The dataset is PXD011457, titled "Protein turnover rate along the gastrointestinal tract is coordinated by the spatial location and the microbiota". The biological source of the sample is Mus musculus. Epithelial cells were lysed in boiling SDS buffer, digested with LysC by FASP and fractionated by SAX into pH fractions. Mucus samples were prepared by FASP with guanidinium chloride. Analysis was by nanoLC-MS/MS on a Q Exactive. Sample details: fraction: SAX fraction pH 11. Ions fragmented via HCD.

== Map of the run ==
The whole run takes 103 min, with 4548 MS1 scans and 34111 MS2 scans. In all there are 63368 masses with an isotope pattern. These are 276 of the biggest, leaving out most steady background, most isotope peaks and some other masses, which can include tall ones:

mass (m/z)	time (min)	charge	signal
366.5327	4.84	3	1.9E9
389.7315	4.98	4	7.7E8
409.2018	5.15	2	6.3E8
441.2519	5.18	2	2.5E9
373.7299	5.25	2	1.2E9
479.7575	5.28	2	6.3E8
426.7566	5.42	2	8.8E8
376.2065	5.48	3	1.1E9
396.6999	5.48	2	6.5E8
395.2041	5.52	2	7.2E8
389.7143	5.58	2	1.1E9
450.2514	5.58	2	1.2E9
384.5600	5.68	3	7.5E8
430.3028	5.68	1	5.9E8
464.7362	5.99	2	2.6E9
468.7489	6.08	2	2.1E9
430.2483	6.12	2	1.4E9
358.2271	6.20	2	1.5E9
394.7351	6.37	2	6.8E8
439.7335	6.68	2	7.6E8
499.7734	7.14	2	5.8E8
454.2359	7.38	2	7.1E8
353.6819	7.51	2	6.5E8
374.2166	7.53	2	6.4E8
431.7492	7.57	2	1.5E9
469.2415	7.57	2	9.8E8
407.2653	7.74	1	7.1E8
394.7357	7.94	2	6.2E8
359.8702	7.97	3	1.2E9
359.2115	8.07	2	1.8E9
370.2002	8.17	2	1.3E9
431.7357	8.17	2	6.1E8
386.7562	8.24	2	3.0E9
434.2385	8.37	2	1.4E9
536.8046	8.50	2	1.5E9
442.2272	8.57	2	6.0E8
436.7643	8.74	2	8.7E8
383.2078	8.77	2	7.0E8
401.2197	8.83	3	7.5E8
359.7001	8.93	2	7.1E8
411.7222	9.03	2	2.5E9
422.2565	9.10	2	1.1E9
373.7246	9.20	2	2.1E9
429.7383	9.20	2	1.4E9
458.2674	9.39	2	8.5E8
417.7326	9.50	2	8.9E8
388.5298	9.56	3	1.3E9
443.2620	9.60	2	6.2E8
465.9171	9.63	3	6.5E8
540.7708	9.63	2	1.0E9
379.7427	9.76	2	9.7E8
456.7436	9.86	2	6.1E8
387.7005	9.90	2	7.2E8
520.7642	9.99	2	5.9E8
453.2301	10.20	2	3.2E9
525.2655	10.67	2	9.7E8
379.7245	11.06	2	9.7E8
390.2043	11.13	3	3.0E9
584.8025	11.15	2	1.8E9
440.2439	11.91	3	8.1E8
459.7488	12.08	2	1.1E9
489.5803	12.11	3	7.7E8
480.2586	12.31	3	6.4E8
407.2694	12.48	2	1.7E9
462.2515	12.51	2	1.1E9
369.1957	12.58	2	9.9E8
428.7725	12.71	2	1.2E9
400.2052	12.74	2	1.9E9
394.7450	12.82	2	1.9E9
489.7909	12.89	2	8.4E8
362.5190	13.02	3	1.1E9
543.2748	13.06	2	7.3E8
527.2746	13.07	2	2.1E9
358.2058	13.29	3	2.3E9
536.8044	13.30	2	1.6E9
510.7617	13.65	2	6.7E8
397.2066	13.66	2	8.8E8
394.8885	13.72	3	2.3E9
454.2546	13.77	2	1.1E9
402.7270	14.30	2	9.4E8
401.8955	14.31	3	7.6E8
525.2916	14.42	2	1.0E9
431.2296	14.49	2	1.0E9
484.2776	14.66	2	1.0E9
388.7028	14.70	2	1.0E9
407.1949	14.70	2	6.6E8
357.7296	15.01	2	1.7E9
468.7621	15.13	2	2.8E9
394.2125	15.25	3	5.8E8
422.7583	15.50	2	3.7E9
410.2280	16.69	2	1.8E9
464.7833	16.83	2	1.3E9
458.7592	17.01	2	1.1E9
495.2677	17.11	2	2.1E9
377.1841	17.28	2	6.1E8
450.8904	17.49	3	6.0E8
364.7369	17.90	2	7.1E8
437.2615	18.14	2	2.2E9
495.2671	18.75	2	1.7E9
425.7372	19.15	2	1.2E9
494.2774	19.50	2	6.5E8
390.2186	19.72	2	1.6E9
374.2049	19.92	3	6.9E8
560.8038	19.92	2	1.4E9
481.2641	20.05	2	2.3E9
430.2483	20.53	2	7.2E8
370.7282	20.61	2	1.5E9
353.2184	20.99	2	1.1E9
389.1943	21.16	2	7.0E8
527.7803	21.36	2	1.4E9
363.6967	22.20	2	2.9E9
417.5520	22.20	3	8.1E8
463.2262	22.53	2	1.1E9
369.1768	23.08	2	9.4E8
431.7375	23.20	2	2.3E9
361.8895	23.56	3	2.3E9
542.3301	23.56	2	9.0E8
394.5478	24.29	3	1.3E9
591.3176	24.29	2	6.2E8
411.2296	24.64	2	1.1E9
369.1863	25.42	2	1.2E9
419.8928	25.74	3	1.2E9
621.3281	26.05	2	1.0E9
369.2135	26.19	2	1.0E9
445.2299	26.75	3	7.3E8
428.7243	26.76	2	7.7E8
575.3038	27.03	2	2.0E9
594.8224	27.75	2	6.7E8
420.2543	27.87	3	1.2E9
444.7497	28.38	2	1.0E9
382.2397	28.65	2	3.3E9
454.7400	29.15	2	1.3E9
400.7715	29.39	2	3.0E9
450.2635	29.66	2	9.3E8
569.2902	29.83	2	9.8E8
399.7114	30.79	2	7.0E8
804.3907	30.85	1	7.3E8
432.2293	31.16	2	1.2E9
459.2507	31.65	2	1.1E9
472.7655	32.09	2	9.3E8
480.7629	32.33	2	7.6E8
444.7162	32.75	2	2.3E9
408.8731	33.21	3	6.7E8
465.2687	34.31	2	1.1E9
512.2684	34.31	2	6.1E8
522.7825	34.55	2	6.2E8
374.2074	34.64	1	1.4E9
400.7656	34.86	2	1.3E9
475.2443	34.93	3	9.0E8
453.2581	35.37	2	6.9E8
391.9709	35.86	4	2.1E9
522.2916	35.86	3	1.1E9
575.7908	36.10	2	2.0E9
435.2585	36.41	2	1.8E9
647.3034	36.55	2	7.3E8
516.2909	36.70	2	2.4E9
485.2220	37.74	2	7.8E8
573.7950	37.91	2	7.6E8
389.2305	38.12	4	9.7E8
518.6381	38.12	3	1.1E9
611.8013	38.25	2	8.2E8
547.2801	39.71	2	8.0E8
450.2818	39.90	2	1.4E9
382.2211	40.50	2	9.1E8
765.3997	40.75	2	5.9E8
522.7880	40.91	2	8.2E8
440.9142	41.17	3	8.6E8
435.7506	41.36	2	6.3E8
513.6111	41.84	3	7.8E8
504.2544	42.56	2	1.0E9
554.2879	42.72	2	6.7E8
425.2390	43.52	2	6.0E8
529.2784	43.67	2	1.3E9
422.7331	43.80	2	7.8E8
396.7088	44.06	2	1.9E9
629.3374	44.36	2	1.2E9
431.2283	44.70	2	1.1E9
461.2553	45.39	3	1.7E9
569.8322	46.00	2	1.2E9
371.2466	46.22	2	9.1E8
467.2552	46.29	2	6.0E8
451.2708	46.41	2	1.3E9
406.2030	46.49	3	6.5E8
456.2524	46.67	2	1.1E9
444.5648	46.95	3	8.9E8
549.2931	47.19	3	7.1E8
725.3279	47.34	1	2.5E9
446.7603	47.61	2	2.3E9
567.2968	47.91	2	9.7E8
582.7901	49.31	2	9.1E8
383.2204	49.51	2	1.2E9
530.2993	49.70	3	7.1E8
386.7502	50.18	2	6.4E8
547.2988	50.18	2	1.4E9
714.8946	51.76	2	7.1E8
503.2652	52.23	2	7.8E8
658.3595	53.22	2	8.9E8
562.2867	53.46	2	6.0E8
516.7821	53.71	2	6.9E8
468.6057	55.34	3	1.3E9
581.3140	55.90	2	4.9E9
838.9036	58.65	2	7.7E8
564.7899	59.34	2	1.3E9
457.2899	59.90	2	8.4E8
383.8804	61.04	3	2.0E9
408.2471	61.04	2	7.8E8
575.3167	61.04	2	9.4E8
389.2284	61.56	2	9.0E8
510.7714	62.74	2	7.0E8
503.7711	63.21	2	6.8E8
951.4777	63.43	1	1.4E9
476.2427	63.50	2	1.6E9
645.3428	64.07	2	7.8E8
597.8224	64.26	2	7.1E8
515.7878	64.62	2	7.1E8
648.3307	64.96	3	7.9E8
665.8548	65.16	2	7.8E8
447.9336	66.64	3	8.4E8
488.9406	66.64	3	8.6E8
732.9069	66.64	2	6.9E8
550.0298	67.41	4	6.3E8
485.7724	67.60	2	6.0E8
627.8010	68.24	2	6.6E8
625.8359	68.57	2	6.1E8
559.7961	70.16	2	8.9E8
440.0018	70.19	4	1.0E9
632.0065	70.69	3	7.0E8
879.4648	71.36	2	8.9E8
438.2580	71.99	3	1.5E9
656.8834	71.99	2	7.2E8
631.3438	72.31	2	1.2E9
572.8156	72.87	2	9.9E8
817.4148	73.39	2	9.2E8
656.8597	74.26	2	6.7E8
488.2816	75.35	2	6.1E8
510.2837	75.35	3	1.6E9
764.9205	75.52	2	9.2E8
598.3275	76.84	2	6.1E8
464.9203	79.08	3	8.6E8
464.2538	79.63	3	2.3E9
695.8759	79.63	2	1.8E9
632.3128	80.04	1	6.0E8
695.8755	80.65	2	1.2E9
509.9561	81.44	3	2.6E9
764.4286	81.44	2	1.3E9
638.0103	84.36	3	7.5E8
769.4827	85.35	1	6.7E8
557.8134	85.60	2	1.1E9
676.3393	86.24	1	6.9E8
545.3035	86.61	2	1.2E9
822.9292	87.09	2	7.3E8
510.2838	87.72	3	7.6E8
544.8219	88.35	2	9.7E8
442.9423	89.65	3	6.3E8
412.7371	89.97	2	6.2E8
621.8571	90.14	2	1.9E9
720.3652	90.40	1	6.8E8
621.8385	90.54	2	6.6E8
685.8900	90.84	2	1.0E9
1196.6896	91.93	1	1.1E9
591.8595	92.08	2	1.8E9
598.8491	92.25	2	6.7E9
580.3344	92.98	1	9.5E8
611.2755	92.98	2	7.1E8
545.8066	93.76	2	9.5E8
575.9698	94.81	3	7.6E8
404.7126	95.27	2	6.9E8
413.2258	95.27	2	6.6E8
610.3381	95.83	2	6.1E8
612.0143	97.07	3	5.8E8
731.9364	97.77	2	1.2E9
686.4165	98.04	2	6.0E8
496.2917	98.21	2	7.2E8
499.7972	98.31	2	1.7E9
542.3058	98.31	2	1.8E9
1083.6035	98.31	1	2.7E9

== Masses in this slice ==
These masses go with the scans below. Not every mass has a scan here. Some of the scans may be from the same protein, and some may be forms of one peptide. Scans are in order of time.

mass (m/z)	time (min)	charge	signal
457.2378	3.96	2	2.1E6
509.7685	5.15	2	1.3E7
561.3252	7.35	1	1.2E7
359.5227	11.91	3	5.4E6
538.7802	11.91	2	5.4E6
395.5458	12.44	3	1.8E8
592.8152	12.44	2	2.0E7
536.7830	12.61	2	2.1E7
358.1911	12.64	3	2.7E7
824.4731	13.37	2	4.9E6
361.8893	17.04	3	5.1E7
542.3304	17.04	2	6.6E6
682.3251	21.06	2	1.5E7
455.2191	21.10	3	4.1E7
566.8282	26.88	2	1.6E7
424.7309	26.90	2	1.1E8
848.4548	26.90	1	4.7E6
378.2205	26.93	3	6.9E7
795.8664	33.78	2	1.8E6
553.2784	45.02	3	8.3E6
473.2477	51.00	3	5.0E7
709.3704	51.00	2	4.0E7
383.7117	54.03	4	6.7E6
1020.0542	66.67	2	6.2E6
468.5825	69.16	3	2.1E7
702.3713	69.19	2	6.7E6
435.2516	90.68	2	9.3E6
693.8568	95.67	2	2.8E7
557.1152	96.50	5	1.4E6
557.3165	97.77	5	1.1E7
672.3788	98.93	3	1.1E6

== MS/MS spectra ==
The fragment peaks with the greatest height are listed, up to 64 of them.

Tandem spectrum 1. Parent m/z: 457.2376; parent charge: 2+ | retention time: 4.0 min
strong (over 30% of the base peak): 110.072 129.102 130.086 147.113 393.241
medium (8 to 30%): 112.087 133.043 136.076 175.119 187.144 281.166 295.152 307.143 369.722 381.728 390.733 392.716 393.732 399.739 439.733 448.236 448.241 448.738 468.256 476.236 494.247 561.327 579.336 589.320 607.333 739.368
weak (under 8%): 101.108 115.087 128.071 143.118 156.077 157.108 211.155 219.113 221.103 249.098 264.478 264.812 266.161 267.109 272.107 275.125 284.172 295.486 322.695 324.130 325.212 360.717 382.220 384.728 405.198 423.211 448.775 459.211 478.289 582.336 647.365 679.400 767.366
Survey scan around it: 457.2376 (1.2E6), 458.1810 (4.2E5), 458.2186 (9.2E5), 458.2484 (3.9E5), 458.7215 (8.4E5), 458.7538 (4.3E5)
Assignment: EHRAIC(cam)K
Confidence: 99%
Fragment ions:
imm(K) 101.108
imm(H) 110.072
imm(R-NH3) 112.087
y1-H2O+ 129.102
y1-NH3+ 130.086
imm(C(cam)) 133.043
y1+ 147.113
b2-H2O+ 249.098
b2+ 267.109
y2+ 307.143
y6++ 392.716
b3-H2O+ 405.198
b3+ 423.211
p-H2O++ 448.236
b4-H2O+ 476.236
int HRAI 478.289
b4+ 494.247
a5+ 579.336
b5-H2O+ 589.320
b5+ 607.333
y5+ 647.365
a6+ 739.368
b6+ 767.366

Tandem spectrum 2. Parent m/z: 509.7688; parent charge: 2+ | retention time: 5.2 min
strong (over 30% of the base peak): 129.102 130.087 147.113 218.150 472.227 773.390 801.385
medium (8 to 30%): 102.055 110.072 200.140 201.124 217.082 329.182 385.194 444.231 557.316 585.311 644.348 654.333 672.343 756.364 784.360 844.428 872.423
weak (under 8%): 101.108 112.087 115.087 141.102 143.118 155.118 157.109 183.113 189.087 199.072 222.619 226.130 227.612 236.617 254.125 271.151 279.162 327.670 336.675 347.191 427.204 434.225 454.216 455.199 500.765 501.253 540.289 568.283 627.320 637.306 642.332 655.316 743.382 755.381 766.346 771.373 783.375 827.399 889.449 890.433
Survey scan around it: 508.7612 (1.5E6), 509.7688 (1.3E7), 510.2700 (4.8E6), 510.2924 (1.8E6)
Assignment: RNNSISEAK
Confidence: 99%
Fragment ions:
imm(K) 101.108
imm(E) 102.055
imm(R-NH3) 112.087
y1-H2O+ 129.102
y1-NH3+ 130.087
y1+ 147.113
int SE-CO 189.087
int SE-H2O 199.072
y2-H2O+ 200.140
y2-NH3+ 201.124
int SE 217.082
y2+ 218.150
b4-H2O++ 227.612
b4++ 236.617
b2-NH3+ 254.125
b2+ 271.151
b6-H2O++ 327.670
y3-H2O+ 329.182
b6++ 336.675
y3+ 347.191
b3+ 385.194
y4+ 434.225
a4+ 444.231
b4-H2O+ 454.216
b4-NH3+ 455.199
b4+ 472.227
p-H2O++ 500.765
p-NH3++ 501.253
a5+ 557.316
b5-NH3+ 568.283
b5+ 585.311
a6+ 644.348
b6-H2O+ 654.333
b6-NH3+ 655.316
b6+ 672.343
a7+ 773.390
b7-H2O+ 783.375
b7-NH3+ 784.360
b7+ 801.385
a8+ 844.428
b8+ 872.423

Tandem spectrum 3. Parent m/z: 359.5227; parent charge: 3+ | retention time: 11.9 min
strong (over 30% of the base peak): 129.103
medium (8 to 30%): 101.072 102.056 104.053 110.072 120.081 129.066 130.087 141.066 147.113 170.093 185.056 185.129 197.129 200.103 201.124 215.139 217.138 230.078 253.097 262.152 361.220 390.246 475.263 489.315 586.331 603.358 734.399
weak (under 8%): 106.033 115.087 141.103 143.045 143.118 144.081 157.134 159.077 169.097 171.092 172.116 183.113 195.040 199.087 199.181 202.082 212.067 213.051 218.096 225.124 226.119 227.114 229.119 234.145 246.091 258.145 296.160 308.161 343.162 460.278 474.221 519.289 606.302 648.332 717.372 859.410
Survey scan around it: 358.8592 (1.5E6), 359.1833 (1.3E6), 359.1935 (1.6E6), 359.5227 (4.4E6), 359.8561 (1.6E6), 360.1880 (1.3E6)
Assignment: LDNMNVSRK
Confidence: 99%
Fragment ions:
imm(M) 104.053
y1-H2O+ 129.103
y1-NH3+ 130.087
y1+ 147.113
a2+ 201.124
b2+ 229.119
b3+ 343.162
y3+ 390.246
y4+ 489.315
y5-NH3+ 586.331
y5+ 603.358
y6-NH3+ 717.372
y6+ 734.399

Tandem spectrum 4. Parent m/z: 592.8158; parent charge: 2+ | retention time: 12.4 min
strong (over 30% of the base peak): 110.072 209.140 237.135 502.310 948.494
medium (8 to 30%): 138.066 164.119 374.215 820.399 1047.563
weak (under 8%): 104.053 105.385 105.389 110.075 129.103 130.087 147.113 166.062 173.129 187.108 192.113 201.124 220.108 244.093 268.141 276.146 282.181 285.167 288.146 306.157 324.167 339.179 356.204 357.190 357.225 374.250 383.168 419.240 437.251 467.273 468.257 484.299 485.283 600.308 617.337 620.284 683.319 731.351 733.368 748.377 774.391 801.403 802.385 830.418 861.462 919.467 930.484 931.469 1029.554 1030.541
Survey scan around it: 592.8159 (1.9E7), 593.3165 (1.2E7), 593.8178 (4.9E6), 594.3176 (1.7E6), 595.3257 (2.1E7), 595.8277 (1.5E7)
Assignment: HVSLMDQRAK
Confidence: 99%
Fragment ions:
imm(M) 104.053
imm(H) 110.072
y1-H2O+ 129.103
y1-NH3+ 130.087
y1+ 147.113
int VS 187.108
y2-NH3+ 201.124
a2+ 209.140
b2+ 237.135
int DQ 244.093
int QR 285.167
b3-H2O+ 306.157
b3+ 324.167
int QRA 356.204
y3-NH3+ 357.225
y3+ 374.250
b4-H2O+ 419.240
b4+ 437.251
y4-H2O+ 484.299
y4-NH3+ 485.283
y4+ 502.310
y5-NH3+ 600.308
y5+ 617.337
b6+ 683.319
y6-NH3+ 731.351
y6+ 748.377
y7+ 861.462
y8-H2O+ 930.484
y8-NH3+ 931.469
y8+ 948.494
y9-H2O+ 1029.554
y9-NH3+ 1030.541
y9+ 1047.563

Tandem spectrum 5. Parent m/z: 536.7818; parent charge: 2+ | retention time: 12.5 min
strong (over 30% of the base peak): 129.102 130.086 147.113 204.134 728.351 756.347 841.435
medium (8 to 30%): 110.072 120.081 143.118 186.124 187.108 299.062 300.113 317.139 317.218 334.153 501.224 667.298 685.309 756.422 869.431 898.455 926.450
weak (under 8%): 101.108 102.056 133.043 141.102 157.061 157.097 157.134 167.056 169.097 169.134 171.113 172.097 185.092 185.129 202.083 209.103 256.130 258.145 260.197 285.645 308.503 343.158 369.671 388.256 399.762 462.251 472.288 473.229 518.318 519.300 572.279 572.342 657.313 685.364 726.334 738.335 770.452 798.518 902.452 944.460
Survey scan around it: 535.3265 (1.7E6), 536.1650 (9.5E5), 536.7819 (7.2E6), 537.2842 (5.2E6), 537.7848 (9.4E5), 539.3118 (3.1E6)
Assignment: C(cam)RPSPSALGK
Confidence: 99%
Fragment ions:
imm(K) 101.108
y1-H2O+ 129.102
y1-NH3+ 130.086
a1+ 133.043
int LG-CO 143.118
y1+ 147.113
int PS-CO 157.097
int AL-CO 157.134
int LG 171.113
int PS 185.092
int AL 185.129
y2-H2O+ 186.124
y2-NH3+ 187.108
y2+ 204.134
int PSA 256.130
b2-NH3+ 300.113
b2+ 317.139
y3+ 317.218
b6-H2O++ 334.153
b6++ 343.158
b7-H2O++ 369.671
y4+ 388.256
a4+ 473.229
b4+ 501.224
y6+ 572.342
a6+ 657.313
b6-H2O+ 667.298
b6+ 685.309
a7+ 728.351
b7-H2O+ 738.335
b7+ 756.347
y8+ 756.422
a8+ 841.435
b8+ 869.431
a9+ 898.455
b9+ 926.450

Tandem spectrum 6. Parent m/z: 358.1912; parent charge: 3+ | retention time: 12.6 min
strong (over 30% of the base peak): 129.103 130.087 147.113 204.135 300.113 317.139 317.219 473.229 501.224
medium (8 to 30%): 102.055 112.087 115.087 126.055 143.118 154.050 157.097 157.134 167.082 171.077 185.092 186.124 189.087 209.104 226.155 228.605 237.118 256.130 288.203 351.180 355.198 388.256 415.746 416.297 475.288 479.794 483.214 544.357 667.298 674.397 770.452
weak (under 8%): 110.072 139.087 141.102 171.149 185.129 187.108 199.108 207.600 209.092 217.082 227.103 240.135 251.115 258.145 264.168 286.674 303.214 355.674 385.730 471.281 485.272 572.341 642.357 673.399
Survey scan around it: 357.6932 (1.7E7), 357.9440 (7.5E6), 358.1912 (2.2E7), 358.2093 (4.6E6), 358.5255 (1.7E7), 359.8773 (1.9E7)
Same neutral mass as scan 5, at another charge and at about the same time. The peaks in common include that scan's b2+, b4+, y1+, y2+, y3+, y4+ and y6+.
Assignment: C(cam)RPSPSALGK
Confidence: 99%
Fragment ions:
imm(R-NH3) 112.087
y1-H2O+ 129.103
y1-NH3+ 130.087
y1+ 147.113
int PS-CO 157.097
int AL-CO 157.134
int PS-H2O 167.082
int PS 185.092
int AL 185.129
y2-H2O+ 186.124
y2-NH3+ 187.108
y2+ 204.135
b3++ 207.600
b4++ 251.115
int PSA 256.130
y6++ 286.674
b2-NH3+ 300.113
b2+ 317.139
y3+ 317.219
y4+ 388.256
a4+ 473.229
y5+ 475.288
b4-H2O+ 483.214
b4+ 501.224
y6+ 572.341
b6-H2O+ 667.298

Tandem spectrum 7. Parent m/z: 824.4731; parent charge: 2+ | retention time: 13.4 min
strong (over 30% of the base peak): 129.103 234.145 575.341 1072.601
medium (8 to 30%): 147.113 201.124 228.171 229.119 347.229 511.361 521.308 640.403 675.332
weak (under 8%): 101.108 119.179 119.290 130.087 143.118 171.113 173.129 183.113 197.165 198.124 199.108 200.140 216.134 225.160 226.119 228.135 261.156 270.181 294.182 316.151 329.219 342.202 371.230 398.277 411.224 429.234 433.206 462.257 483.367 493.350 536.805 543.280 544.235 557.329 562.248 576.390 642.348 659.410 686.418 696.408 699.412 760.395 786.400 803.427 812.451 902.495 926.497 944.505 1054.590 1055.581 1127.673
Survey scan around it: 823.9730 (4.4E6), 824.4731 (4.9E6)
Assignment: KIDISAIM(ox)SVNLSLK
Confidence: 30%
Also possible: other (confidence 70%)
Fragment ions:
a1+ 101.108
y1-H2O+ 129.103
y1-NH3+ 130.087
y1+ 147.113
b2-NH3+ 225.160
a3+ 329.219
y3+ 347.229
b7++ 371.230
b5+ 557.329
b12-H2O++ 642.348

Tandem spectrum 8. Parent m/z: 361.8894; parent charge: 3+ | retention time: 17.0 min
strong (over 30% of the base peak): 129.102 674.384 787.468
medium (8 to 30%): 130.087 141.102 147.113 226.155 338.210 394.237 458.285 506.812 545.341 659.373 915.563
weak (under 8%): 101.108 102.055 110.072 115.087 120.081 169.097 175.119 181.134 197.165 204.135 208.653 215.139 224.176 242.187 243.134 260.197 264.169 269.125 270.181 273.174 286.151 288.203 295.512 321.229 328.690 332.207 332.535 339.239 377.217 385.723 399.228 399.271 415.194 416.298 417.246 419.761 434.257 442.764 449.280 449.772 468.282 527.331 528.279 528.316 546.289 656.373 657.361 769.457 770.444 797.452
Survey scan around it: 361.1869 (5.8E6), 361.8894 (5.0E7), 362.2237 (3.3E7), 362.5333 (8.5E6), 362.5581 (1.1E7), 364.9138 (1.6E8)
Assignment: APKLEERLK
Confidence: 99%
Fragment ions:
imm(K) 101.108
imm(E) 102.055
y1-H2O+ 129.102
y1-NH3+ 130.087
a2+ 141.102
y1+ 147.113
b2+ 169.097
y3++ 208.653
int LE-CO 215.139
int PK 226.155
y2-H2O+ 242.187
int LE 243.134
y2+ 260.197
y4-H2O++ 264.169
y4++ 273.174
int ER 286.151
y5-H2O++ 328.690
y8+++ 338.210
int PKL 339.239
y6-NH3++ 385.723
y6++ 394.237
y3-NH3+ 399.271
int EER 415.194
y3+ 416.298
y7-H2O++ 449.280
y7-NH3++ 449.772
y7++ 458.285
int PKLE 468.282
y8++ 506.812
y4-H2O+ 527.331
int LEER 528.279
y4-NH3+ 528.316
y4+ 545.341
y5-H2O+ 656.373
y5-NH3+ 657.361
y5+ 674.384
y6-H2O+ 769.457
y6-NH3+ 770.444
y6+ 787.468
y7+ 915.563

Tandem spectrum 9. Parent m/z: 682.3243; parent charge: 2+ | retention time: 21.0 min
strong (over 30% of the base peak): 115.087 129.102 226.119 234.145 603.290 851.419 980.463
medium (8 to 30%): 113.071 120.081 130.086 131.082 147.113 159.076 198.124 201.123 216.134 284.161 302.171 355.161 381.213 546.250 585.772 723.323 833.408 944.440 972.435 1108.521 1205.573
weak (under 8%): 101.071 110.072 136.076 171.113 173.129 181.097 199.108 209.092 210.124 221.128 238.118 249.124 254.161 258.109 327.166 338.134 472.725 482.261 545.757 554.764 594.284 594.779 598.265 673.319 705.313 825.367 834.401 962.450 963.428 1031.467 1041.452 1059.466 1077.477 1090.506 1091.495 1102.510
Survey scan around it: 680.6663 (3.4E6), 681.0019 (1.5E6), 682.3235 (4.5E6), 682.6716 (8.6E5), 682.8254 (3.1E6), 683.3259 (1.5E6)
Assignment: GTPQEPRC(cam)GFSK
Confidence: 99%
Fragment ions:
imm(Q) 101.071
imm(F) 120.081
y1-H2O+ 129.102
y1-NH3+ 130.086
a2+ 131.082
y1+ 147.113
b2+ 159.076
int TP-CO 171.113
int TP-H2O 181.097
int PQ-CO 198.124
int TP 199.108
y2-H2O+ 216.134
int PQ 226.119
y2+ 234.145
b3-H2O+ 238.118
int PR 254.161
int QE 258.109
int TPQ 327.166
int PQE 355.161
y3+ 381.213
y9-H2O++ 545.757
y9-NH3++ 546.250
y9++ 554.764
y10-H2O++ 594.284
y10-NH3++ 594.779
y5+ 598.265
y10++ 603.290
p-H2O++ 673.319
int PRC(cam)GFS 705.313
y7-H2O+ 833.408
y7+ 851.419
y8-H2O+ 962.450
y8-NH3+ 963.428
y8+ 980.463
y9-H2O+ 1090.506
y9-NH3+ 1091.495
y9+ 1108.521
y10+ 1205.573

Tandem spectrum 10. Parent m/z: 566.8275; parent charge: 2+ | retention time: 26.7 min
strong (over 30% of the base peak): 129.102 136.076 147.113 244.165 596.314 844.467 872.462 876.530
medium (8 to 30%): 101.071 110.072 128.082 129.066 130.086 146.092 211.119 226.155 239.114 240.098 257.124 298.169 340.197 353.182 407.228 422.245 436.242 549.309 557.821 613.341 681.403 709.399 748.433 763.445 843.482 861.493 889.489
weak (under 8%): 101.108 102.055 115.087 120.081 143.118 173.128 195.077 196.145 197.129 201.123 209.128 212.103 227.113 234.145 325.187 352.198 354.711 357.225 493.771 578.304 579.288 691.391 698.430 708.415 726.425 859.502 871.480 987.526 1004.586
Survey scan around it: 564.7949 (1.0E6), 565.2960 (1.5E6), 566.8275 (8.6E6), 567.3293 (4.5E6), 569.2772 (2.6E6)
Assignment: QQLSRIYPK
Confidence: 99%
Fragment ions:
a1+ 101.071
imm(K) 101.108
y1-H2O+ 129.102
y1-NH3+ 130.086
imm(Y) 136.076
y1+ 147.113
int LS-CO 173.128
int LS 201.123
y2-H2O+ 226.155
b2-H2O+ 239.114
b2-NH3+ 240.098
y2+ 244.165
b2+ 257.124
b5-H2O++ 298.169
b3-H2O+ 352.198
b3-NH3+ 353.182
b6-H2O++ 354.711
int LSR 357.225
y3+ 407.228
b7-H2O++ 436.242
b8++ 493.771
p-H2O++ 557.821
b5-NH3+ 596.314
b5+ 613.341
a6+ 698.430
b6-H2O+ 708.415
b6-NH3+ 709.399
b6+ 726.425
y6+ 763.445
y7-NH3+ 859.502
a7+ 861.493
b7-H2O+ 871.480
b7-NH3+ 872.462
y7+ 876.530
b7+ 889.489
y8+ 1004.586

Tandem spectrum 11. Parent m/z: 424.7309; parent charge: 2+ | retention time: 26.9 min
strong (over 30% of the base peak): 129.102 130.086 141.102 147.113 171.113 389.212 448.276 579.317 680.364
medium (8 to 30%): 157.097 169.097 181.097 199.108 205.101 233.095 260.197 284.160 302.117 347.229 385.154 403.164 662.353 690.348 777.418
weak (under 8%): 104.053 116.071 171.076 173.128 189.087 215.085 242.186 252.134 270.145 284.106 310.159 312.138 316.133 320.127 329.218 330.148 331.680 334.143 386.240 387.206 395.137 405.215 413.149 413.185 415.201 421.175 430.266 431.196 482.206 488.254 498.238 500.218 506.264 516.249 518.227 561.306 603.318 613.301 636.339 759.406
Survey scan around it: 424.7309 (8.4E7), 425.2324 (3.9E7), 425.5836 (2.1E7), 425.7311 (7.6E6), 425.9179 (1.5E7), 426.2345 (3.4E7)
Assignment: APTMTSLK
Confidence: 99%
Fragment ions:
imm(M) 104.053
y1-H2O+ 129.102
y1-NH3+ 130.086
a2+ 141.102
y1+ 147.113
b2+ 169.097
int TS-H2O 171.076
int PT-CO 171.113
int PT-H2O 181.097
int TS 189.087
int PT 199.108
int TM-CO 205.101
int TM-H2O 215.085
int TM 233.095
y2-H2O+ 242.186
b3-H2O+ 252.134
y2+ 260.197
b3+ 270.145
int MTS-H2O 302.117
int PTM-H2O 312.138
int TMT-H2O 316.133
int MTS 320.127
y3-H2O+ 329.218
int PTM 330.148
y6-H2O++ 331.680
int TMT 334.143
y3+ 347.229
y7++ 389.212
int TMTS 421.175
y4-H2O+ 430.266
int PTMT 431.196
y4+ 448.276
int PTMTS 518.227
y5-H2O+ 561.306
y5+ 579.317
y6-H2O+ 662.353
y6+ 680.364
y7-H2O+ 759.406
y7+ 777.418

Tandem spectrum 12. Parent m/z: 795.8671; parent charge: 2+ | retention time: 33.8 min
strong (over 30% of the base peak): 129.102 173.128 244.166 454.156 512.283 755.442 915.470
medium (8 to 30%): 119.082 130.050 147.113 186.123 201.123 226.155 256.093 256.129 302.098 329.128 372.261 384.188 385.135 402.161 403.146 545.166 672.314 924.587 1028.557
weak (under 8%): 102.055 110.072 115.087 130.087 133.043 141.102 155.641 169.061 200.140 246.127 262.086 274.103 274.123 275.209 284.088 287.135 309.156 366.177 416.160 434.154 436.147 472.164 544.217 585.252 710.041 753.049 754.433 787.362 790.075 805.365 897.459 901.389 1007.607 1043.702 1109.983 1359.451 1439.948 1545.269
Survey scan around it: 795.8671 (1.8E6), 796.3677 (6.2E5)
Assignment: (ac)-SGDTC(cam)LC(cam)PASGAKPK
Confidence: 99%
Fragment ions:
a1+ 102.055
y1-H2O+ 129.102
b1+ 130.050
y1-NH3+ 130.087
imm(C(cam)) 133.043
y1+ 147.113
b2-H2O+ 169.061
y2-H2O+ 226.155
y2+ 244.166
int PAS 256.129
a3+ 274.103
b3-H2O+ 284.088
int ASGA 287.135
b3+ 302.098
int C(cam)PA 329.128
y3+ 372.261
int PASGA 384.188
b4-H2O+ 385.135
b4+ 403.146
int C(cam)PAS 416.160
int C(cam)LC(cam) 434.154
int PASGAK 512.283
b5-H2O+ 545.166
y8+ 755.442
y9-H2O+ 897.459
y9+ 915.470
y10+ 1028.557

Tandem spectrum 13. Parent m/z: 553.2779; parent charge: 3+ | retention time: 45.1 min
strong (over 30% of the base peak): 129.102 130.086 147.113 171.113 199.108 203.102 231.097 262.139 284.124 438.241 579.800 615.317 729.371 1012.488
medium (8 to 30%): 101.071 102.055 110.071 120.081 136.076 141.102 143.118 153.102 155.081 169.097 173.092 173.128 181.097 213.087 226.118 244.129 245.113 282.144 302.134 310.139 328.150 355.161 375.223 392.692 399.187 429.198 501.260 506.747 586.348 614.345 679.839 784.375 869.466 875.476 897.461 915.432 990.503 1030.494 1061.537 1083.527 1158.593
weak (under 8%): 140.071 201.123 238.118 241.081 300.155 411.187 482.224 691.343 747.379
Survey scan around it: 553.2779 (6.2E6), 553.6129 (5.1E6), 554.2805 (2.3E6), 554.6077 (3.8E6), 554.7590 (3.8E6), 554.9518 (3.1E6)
Assignment: TPTEAPADC(cam)RALIDK
Confidence: 99%
Fragment ions:
imm(E) 102.055
y1-H2O+ 129.102
y1-NH3+ 130.086
int AP-CO 141.102
y1+ 147.113
int AP 169.097
a2+ 171.113
b2-H2O+ 181.097
b2+ 199.108
int TE-CO 203.102
int TE-H2O 213.087
int TE 231.097
y2-H2O+ 244.129
y2-NH3+ 245.113
y2+ 262.139
b3-H2O+ 282.144
int PAD 284.124
b3+ 300.155
int TEA 302.134
int PTE-H2O 310.139
int PTE 328.150
int APAD 355.161
y3+ 375.223
int PTEA 399.187
b4-H2O+ 411.187
b4+ 429.198
y7++ 438.241
b5-H2O+ 482.224
int C(cam)RAL 501.260
y10++ 579.800
y11++ 615.317
y12++ 679.839
y7+ 875.476
y8+ 990.503
y9+ 1061.537
y10+ 1158.593

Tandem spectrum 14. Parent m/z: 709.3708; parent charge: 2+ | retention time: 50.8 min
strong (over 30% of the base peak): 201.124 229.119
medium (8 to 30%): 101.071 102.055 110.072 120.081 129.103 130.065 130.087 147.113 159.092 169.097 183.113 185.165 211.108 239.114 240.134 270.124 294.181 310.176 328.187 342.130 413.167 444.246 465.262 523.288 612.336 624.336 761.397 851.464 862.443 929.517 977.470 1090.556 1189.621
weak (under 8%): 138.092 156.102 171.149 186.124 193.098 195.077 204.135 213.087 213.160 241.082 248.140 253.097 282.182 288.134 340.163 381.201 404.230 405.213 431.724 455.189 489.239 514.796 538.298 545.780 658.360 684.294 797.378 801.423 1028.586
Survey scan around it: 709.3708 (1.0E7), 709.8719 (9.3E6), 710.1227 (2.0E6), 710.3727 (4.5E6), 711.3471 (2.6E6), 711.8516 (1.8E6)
Assignment: EVVLDTHTTQFK
Confidence: 99%
Fragment ions:
imm(Q) 101.071
a1+ 102.055
imm(H) 110.072
imm(F) 120.081
y1-H2O+ 129.103
y1-NH3+ 130.087
y1+ 147.113
int VL-CO 185.165
a2+ 201.124
b2-H2O+ 211.108
int VL 213.160
b2+ 229.119
int TH 239.114
y2+ 294.181
b3-H2O+ 310.176
b3+ 328.187
int THT 340.163
y6++ 381.201
y3-H2O+ 404.230
y3-NH3+ 405.213
y7++ 431.724
int DTHT 455.189
y8++ 489.239
y4+ 523.288
y9++ 545.780
y5+ 624.336
y6+ 761.397
y7+ 862.443
y8+ 977.470
y9+ 1090.556
y10+ 1189.621

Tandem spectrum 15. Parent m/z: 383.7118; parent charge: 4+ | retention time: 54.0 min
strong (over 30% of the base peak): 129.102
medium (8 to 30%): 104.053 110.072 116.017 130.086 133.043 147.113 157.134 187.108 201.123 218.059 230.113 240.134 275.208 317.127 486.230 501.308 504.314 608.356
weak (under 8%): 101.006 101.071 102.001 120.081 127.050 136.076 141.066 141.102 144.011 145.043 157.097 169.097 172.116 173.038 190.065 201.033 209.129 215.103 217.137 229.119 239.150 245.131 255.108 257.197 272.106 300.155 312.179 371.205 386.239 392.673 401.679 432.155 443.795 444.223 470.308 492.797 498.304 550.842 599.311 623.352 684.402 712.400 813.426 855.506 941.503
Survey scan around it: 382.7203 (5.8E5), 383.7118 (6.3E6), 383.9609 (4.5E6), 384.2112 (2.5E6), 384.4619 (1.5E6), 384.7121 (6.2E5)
Assignment: C(cam)GVDVDRLITQKK
Confidence: 99%
Fragment ions:
imm(Q) 101.071
y1-H2O+ 129.102
y1-NH3+ 130.086
a1+ 133.043
y1+ 147.113
a2+ 190.065
b2+ 218.059
y2-H2O+ 257.197
y2+ 275.208
b3+ 317.127
int VDR 371.205
y3-NH3+ 386.239
b7-H2O++ 392.673
b7++ 401.679
b4+ 432.155
y7++ 443.795
int DVDR 486.230
y8-NH3++ 492.797
int DRLI 498.304
y8++ 501.308
y4+ 504.314
y9++ 550.842
y10++ 608.356

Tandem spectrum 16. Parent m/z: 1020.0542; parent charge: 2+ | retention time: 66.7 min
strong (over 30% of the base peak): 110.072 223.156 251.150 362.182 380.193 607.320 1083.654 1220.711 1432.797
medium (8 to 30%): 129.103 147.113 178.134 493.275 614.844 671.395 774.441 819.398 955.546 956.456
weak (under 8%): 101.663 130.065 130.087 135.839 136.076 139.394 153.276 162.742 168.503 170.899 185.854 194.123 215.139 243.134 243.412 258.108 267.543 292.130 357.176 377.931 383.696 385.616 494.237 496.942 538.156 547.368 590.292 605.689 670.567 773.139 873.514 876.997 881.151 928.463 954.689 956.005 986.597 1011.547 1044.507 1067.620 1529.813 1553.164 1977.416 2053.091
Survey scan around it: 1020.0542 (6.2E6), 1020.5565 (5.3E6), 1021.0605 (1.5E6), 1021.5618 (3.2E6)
Assignment: HLEINPDHPIVETLRQK
Confidence: 99%
Fragment ions:
imm(H) 110.072
y1-H2O+ 129.103
y1-NH3+ 130.087
y1+ 147.113
int TL 215.139
a2+ 223.156
int LE 243.134
b2+ 251.150
int EIN 357.176
b3-H2O+ 362.182
b3+ 380.193
b4+ 493.275
b5-NH3+ 590.292
b5+ 607.320
y6+ 774.441
b7+ 819.398
y7+ 873.514
a8+ 928.463
b8+ 956.456
y8+ 986.597
p-NH3++ 1011.547
y9+ 1083.654
y10+ 1220.711
y12+ 1432.797
y13-NH3+ 1529.813

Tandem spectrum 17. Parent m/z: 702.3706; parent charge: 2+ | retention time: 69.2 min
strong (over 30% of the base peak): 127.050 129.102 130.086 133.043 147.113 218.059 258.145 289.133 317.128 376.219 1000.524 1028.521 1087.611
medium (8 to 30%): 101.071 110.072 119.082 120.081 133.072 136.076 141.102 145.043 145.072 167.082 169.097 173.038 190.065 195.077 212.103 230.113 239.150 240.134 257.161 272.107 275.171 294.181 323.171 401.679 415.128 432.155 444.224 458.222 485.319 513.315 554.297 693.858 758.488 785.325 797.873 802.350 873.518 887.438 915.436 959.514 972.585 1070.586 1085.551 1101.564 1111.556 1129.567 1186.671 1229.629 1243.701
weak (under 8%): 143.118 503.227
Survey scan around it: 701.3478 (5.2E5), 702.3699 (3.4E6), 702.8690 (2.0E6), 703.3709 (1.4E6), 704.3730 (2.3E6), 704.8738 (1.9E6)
Against scan 15, the neutral mass is about 128.09 Da lighter. The peaks in common include that scan's b2+, b3+, b4+, b7++ and y1+. Shifted by that mass: that scan's y4+ to 376.219 (y3+ here).
Assignment: C(cam)GVDVDRLITQK
Confidence: 99%
Fragment ions:
imm(Q) 101.071
y1-H2O+ 129.102
y1-NH3+ 130.086
a1+ 133.043
y1+ 147.113
a2+ 190.065
int TQ-H2O 212.103
b2+ 218.059
int TQ 230.113
y2-H2O+ 257.161
y2-NH3+ 258.145
y2+ 275.171
a3+ 289.133
b3+ 317.128
y3+ 376.219
b7++ 401.679
b4+ 432.155
b8++ 458.222
p-NH3++ 693.858
y6+ 758.488
b7-NH3+ 785.325
b7+ 802.350
y7+ 873.518
a8+ 887.438
b8+ 915.436
y8+ 972.585
a9+ 1000.524
b9+ 1028.521
y9-NH3+ 1070.586
y9+ 1087.611
b10-H2O+ 1111.556
b10+ 1129.567
y10+ 1186.671
y11+ 1243.701

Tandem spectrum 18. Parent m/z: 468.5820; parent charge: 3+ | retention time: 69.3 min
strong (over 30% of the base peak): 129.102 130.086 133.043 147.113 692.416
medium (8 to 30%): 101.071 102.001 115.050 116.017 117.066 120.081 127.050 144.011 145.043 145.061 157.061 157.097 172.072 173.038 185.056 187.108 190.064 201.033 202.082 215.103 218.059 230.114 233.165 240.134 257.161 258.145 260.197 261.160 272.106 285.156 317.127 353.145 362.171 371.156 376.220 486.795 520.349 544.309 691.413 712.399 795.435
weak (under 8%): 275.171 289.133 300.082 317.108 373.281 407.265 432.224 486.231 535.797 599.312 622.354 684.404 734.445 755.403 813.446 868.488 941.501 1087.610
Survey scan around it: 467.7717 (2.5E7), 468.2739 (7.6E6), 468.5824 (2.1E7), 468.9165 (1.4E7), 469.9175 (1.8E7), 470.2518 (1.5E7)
Same neutral mass as scan 17, in a different charge state and at about the same time. Shared peaks include that scan's b2+, b3+, y1+, y2+, y3+ and y9+.
Assignment: C(cam)GVDVDRLITQK
Confidence: 99%
Fragment ions:
imm(Q) 101.071
y1-H2O+ 129.102
y1-NH3+ 130.086
a1+ 133.043
y1+ 147.113
a2+ 190.064
b2+ 218.059
y2-H2O+ 257.161
y2-NH3+ 258.145
y2+ 275.171
a3+ 289.133
b3+ 317.127
y3+ 376.220
int DVDR 486.231
y8++ 486.795
y9-NH3++ 535.797
y9++ 544.309
y11++ 622.354
y9+ 1087.610

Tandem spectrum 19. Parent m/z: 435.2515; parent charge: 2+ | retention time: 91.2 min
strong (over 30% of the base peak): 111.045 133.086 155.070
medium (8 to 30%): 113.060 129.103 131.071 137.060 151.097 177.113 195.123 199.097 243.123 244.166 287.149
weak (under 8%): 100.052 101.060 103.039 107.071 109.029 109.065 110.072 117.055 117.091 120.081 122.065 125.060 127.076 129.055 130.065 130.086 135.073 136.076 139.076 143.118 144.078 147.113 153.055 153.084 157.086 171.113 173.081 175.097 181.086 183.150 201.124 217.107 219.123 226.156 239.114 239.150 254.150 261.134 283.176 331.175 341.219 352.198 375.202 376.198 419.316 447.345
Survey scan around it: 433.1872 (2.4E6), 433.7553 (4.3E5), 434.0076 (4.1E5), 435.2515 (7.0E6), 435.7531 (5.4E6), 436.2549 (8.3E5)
Assignment: no peptide assigned

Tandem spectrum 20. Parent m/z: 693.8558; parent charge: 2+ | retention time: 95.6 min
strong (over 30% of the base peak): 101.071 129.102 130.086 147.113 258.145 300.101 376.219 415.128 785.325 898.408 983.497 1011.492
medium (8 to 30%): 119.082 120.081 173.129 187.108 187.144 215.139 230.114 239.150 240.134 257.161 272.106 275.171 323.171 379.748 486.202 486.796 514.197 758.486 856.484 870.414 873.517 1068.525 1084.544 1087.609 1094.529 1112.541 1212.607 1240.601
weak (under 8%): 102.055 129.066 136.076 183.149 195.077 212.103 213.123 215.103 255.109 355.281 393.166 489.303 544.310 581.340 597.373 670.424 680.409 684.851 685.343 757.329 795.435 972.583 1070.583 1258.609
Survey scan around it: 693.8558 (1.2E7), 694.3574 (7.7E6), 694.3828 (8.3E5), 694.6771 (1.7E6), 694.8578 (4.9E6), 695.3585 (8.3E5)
Against scan 18, the neutral mass is about 17.03 Da lighter. Shared peaks include that scan's y1+, y2+, y3+, y8++, y9+ and y9++. Shifted by that mass: that scan's b3+ to 300.101.
Assignment: C(pyrocam)GVDVDRLITQK
Confidence: 70%
Also possible: other (confidence 30%)
Fragment ions:
imm(Q) 101.071
y1-H2O+ 129.102
y1-NH3+ 130.086
y1+ 147.113
int VD-CO 187.108
int IT-CO 187.144
int TQ-H2O 212.103
int VD 215.103
int IT 215.139
int TQ 230.114
y2-H2O+ 257.161
y2-NH3+ 258.145
a3+ 272.106
y2+ 275.171
b3+ 300.101
y3+ 376.219
y6++ 379.748
b7++ 393.166
b4+ 415.128
a5+ 486.202
y8++ 486.796
y4+ 489.303
b5+ 514.197
y9++ 544.310
p-H2O++ 684.851
p-NH3++ 685.343
a7+ 757.329
y6+ 758.486
b7+ 785.325
y7-NH3+ 856.484
a8+ 870.414
y7+ 873.517
b8+ 898.408
y8+ 972.583
a9+ 983.497
b9+ 1011.492
y9-NH3+ 1070.583
a10+ 1084.544
y9+ 1087.609
b10-H2O+ 1094.529
b10+ 1112.541
a11+ 1212.607
b11+ 1240.601

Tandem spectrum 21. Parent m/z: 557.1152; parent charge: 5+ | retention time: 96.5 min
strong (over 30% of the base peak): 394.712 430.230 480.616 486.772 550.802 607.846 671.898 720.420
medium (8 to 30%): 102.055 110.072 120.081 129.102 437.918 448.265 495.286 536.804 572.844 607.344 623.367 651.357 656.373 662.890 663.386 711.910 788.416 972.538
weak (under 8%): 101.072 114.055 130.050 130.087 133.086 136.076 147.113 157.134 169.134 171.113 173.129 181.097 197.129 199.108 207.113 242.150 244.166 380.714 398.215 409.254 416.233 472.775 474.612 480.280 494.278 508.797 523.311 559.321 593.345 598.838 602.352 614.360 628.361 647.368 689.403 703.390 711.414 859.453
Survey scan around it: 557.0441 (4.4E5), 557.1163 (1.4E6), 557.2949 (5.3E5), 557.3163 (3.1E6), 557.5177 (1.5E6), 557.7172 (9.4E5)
Assignment: (ac)-AGARPGVHALQLEPPTVVETLRRGSK
Confidence: 99%
Fragment ions:
imm(Q) 101.072
imm(E) 102.055
imm(H) 110.072
b1+ 114.055
y1-H2O+ 129.102
y1-NH3+ 130.087
y1+ 147.113
int PT-CO 171.113
int PT-H2O 181.097
int PT 199.108
int LQ 242.150
b8++ 394.712
b4+ 398.215
y7++ 409.254
b9++ 430.230
y12+++ 448.265
y13+++ 480.616
b10++ 486.772
y9++ 523.311
b11++ 550.802
y10++ 572.844
b12++ 607.344
y11-H2O++ 614.360
y11++ 623.367
b7+ 651.357
y12-H2O++ 662.890
y12-NH3++ 663.386
y12++ 671.898
y13-H2O++ 711.414
y13-NH3++ 711.910
y13++ 720.420
b8+ 788.416
b9+ 859.453
b10+ 972.538

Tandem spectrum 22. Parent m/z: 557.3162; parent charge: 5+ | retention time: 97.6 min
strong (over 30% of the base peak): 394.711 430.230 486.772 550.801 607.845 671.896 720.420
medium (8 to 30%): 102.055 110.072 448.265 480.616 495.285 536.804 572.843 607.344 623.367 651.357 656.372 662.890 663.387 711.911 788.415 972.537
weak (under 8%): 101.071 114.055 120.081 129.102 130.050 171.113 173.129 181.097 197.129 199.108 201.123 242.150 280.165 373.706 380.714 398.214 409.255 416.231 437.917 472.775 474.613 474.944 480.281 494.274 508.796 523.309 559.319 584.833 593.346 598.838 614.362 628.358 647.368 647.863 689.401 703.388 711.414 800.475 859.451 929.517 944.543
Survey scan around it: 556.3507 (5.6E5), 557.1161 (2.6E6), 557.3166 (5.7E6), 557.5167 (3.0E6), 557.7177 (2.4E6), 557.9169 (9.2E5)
Assignment: no peptide assigned

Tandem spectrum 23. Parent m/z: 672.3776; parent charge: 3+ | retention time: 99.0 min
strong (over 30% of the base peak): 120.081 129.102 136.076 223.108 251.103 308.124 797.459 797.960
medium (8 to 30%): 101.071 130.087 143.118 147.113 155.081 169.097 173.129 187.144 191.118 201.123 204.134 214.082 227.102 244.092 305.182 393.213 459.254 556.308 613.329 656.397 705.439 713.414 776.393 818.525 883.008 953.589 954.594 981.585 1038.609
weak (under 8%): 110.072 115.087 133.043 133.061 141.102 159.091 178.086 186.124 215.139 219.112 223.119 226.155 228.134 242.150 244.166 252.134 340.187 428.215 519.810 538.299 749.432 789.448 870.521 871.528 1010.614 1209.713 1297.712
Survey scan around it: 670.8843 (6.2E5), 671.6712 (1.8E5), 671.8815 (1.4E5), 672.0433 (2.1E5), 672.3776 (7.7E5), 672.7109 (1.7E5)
Assignment: SYGIPAPRGLLLYGPPGTGK with an M+1 precursor
Confidence: 99%
Fragment ions:
y1-H2O+ 129.102
y1-NH3+ 130.087
imm(Y) 136.076
int PA-CO 141.102
y1+ 147.113
int GP 155.081
int PA 169.097
y2-H2O+ 186.124
y2+ 204.134
a2+ 223.108
b2+ 251.103
int GPP 252.134
y3+ 305.182
b3+ 308.124
y5+ 459.254
y6-H2O+ 538.299
y6+ 556.308
y7+ 613.329
y14++ 713.414
y8+ 776.393
y16++ 797.459
y16++ iso1 797.960

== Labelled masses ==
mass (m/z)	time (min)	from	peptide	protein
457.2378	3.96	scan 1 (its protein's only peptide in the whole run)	EHRAIC(cam)K	Wdr3 (rests on one peptide)
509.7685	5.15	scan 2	RNNSISEAK	Plcb3
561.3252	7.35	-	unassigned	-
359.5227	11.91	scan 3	LDNMNVSRK	Huwe1
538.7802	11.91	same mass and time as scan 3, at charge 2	LDNMNVSRK	Huwe1
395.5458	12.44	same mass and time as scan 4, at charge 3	HVSLMDQRAK	Plcb3
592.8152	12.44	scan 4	HVSLMDQRAK	Plcb3
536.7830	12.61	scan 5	C(cam)RPSPSALGK	Plcb3
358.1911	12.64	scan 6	C(cam)RPSPSALGK	Plcb3
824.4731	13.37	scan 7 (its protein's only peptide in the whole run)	KIDISAIM(ox)SVNLSLK (only a guess)	Pwwp3b, if the peptide is right (rests on one peptide)
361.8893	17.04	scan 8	APKLEERLK	Glrx3
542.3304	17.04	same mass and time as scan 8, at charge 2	APKLEERLK	Glrx3
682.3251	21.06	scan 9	GTPQEPRC(cam)GFSK	Glrx3
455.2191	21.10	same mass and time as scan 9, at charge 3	GTPQEPRC(cam)GFSK	Glrx3
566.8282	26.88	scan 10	QQLSRIYPK	Plcb3
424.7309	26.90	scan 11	APTMTSLK	Slc26a6
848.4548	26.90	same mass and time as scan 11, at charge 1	APTMTSLK	Slc26a6
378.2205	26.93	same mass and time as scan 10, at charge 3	QQLSRIYPK	Plcb3
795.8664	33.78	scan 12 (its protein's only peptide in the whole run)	(ac)-SGDTC(cam)LC(cam)PASGAKPK	Tnfaip1 (rests on one peptide)
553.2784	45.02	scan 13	TPTEAPADC(cam)RALIDK	Huwe1
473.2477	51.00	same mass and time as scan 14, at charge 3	EVVLDTHTTQFK	Plcb3
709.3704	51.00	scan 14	EVVLDTHTTQFK	Plcb3
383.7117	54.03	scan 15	C(cam)GVDVDRLITQKK	Slc26a6
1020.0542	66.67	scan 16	HLEINPDHPIVETLRQK	Hsp90ab1
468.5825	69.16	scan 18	C(cam)GVDVDRLITQK	Slc26a6
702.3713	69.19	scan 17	C(cam)GVDVDRLITQK	Slc26a6
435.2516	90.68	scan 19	unassigned	-
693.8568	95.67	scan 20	C(pyrocam)GVDVDRLITQK (uncertain)	Slc26a6, if the peptide is right
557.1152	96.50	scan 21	(ac)-AGARPGVHALQLEPPTVVETLRRGSK	Plcb3
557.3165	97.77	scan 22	unassigned	-
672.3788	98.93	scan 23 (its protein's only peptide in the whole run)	SYGIPAPRGLLLYGPPGTGK with an M+1 precursor	Afg2a (rests on one peptide)

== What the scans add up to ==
- Scans 2, 4, 5, 6, 10, 14 and 21: 6 peptides of 1-phosphatidylinositol 4,5-bisphosphate phosphodiesterase beta-3 (Plcb3, P51432). These scans cover residues 2-27, 643-651, 866-875, 1006-1015, 1070-1081 and 1102-1110 of its 1234 residues.
- Scans 3 and 13: 2 peptides of E3 ubiquitin-protein ligase HUWE1 (Huwe1, Q7TMY8). These scans cover residues 11-25 and 3396-3404 of its 4377 residues.
- Scans 8 and 9: 2 peptides of Glutaredoxin-3 (Glrx3, Q9CQM9). These scans cover residues 154-165 and 234-242 of its 337 residues.
- Scans 11, 15, 17 and 18: 3 peptides of Solute carrier family 26 member 6 (Slc26a6, Q8CIW6). These scans cover residues 566-578 and 651-658 of its 758 residues. Scan 20 may belong here too.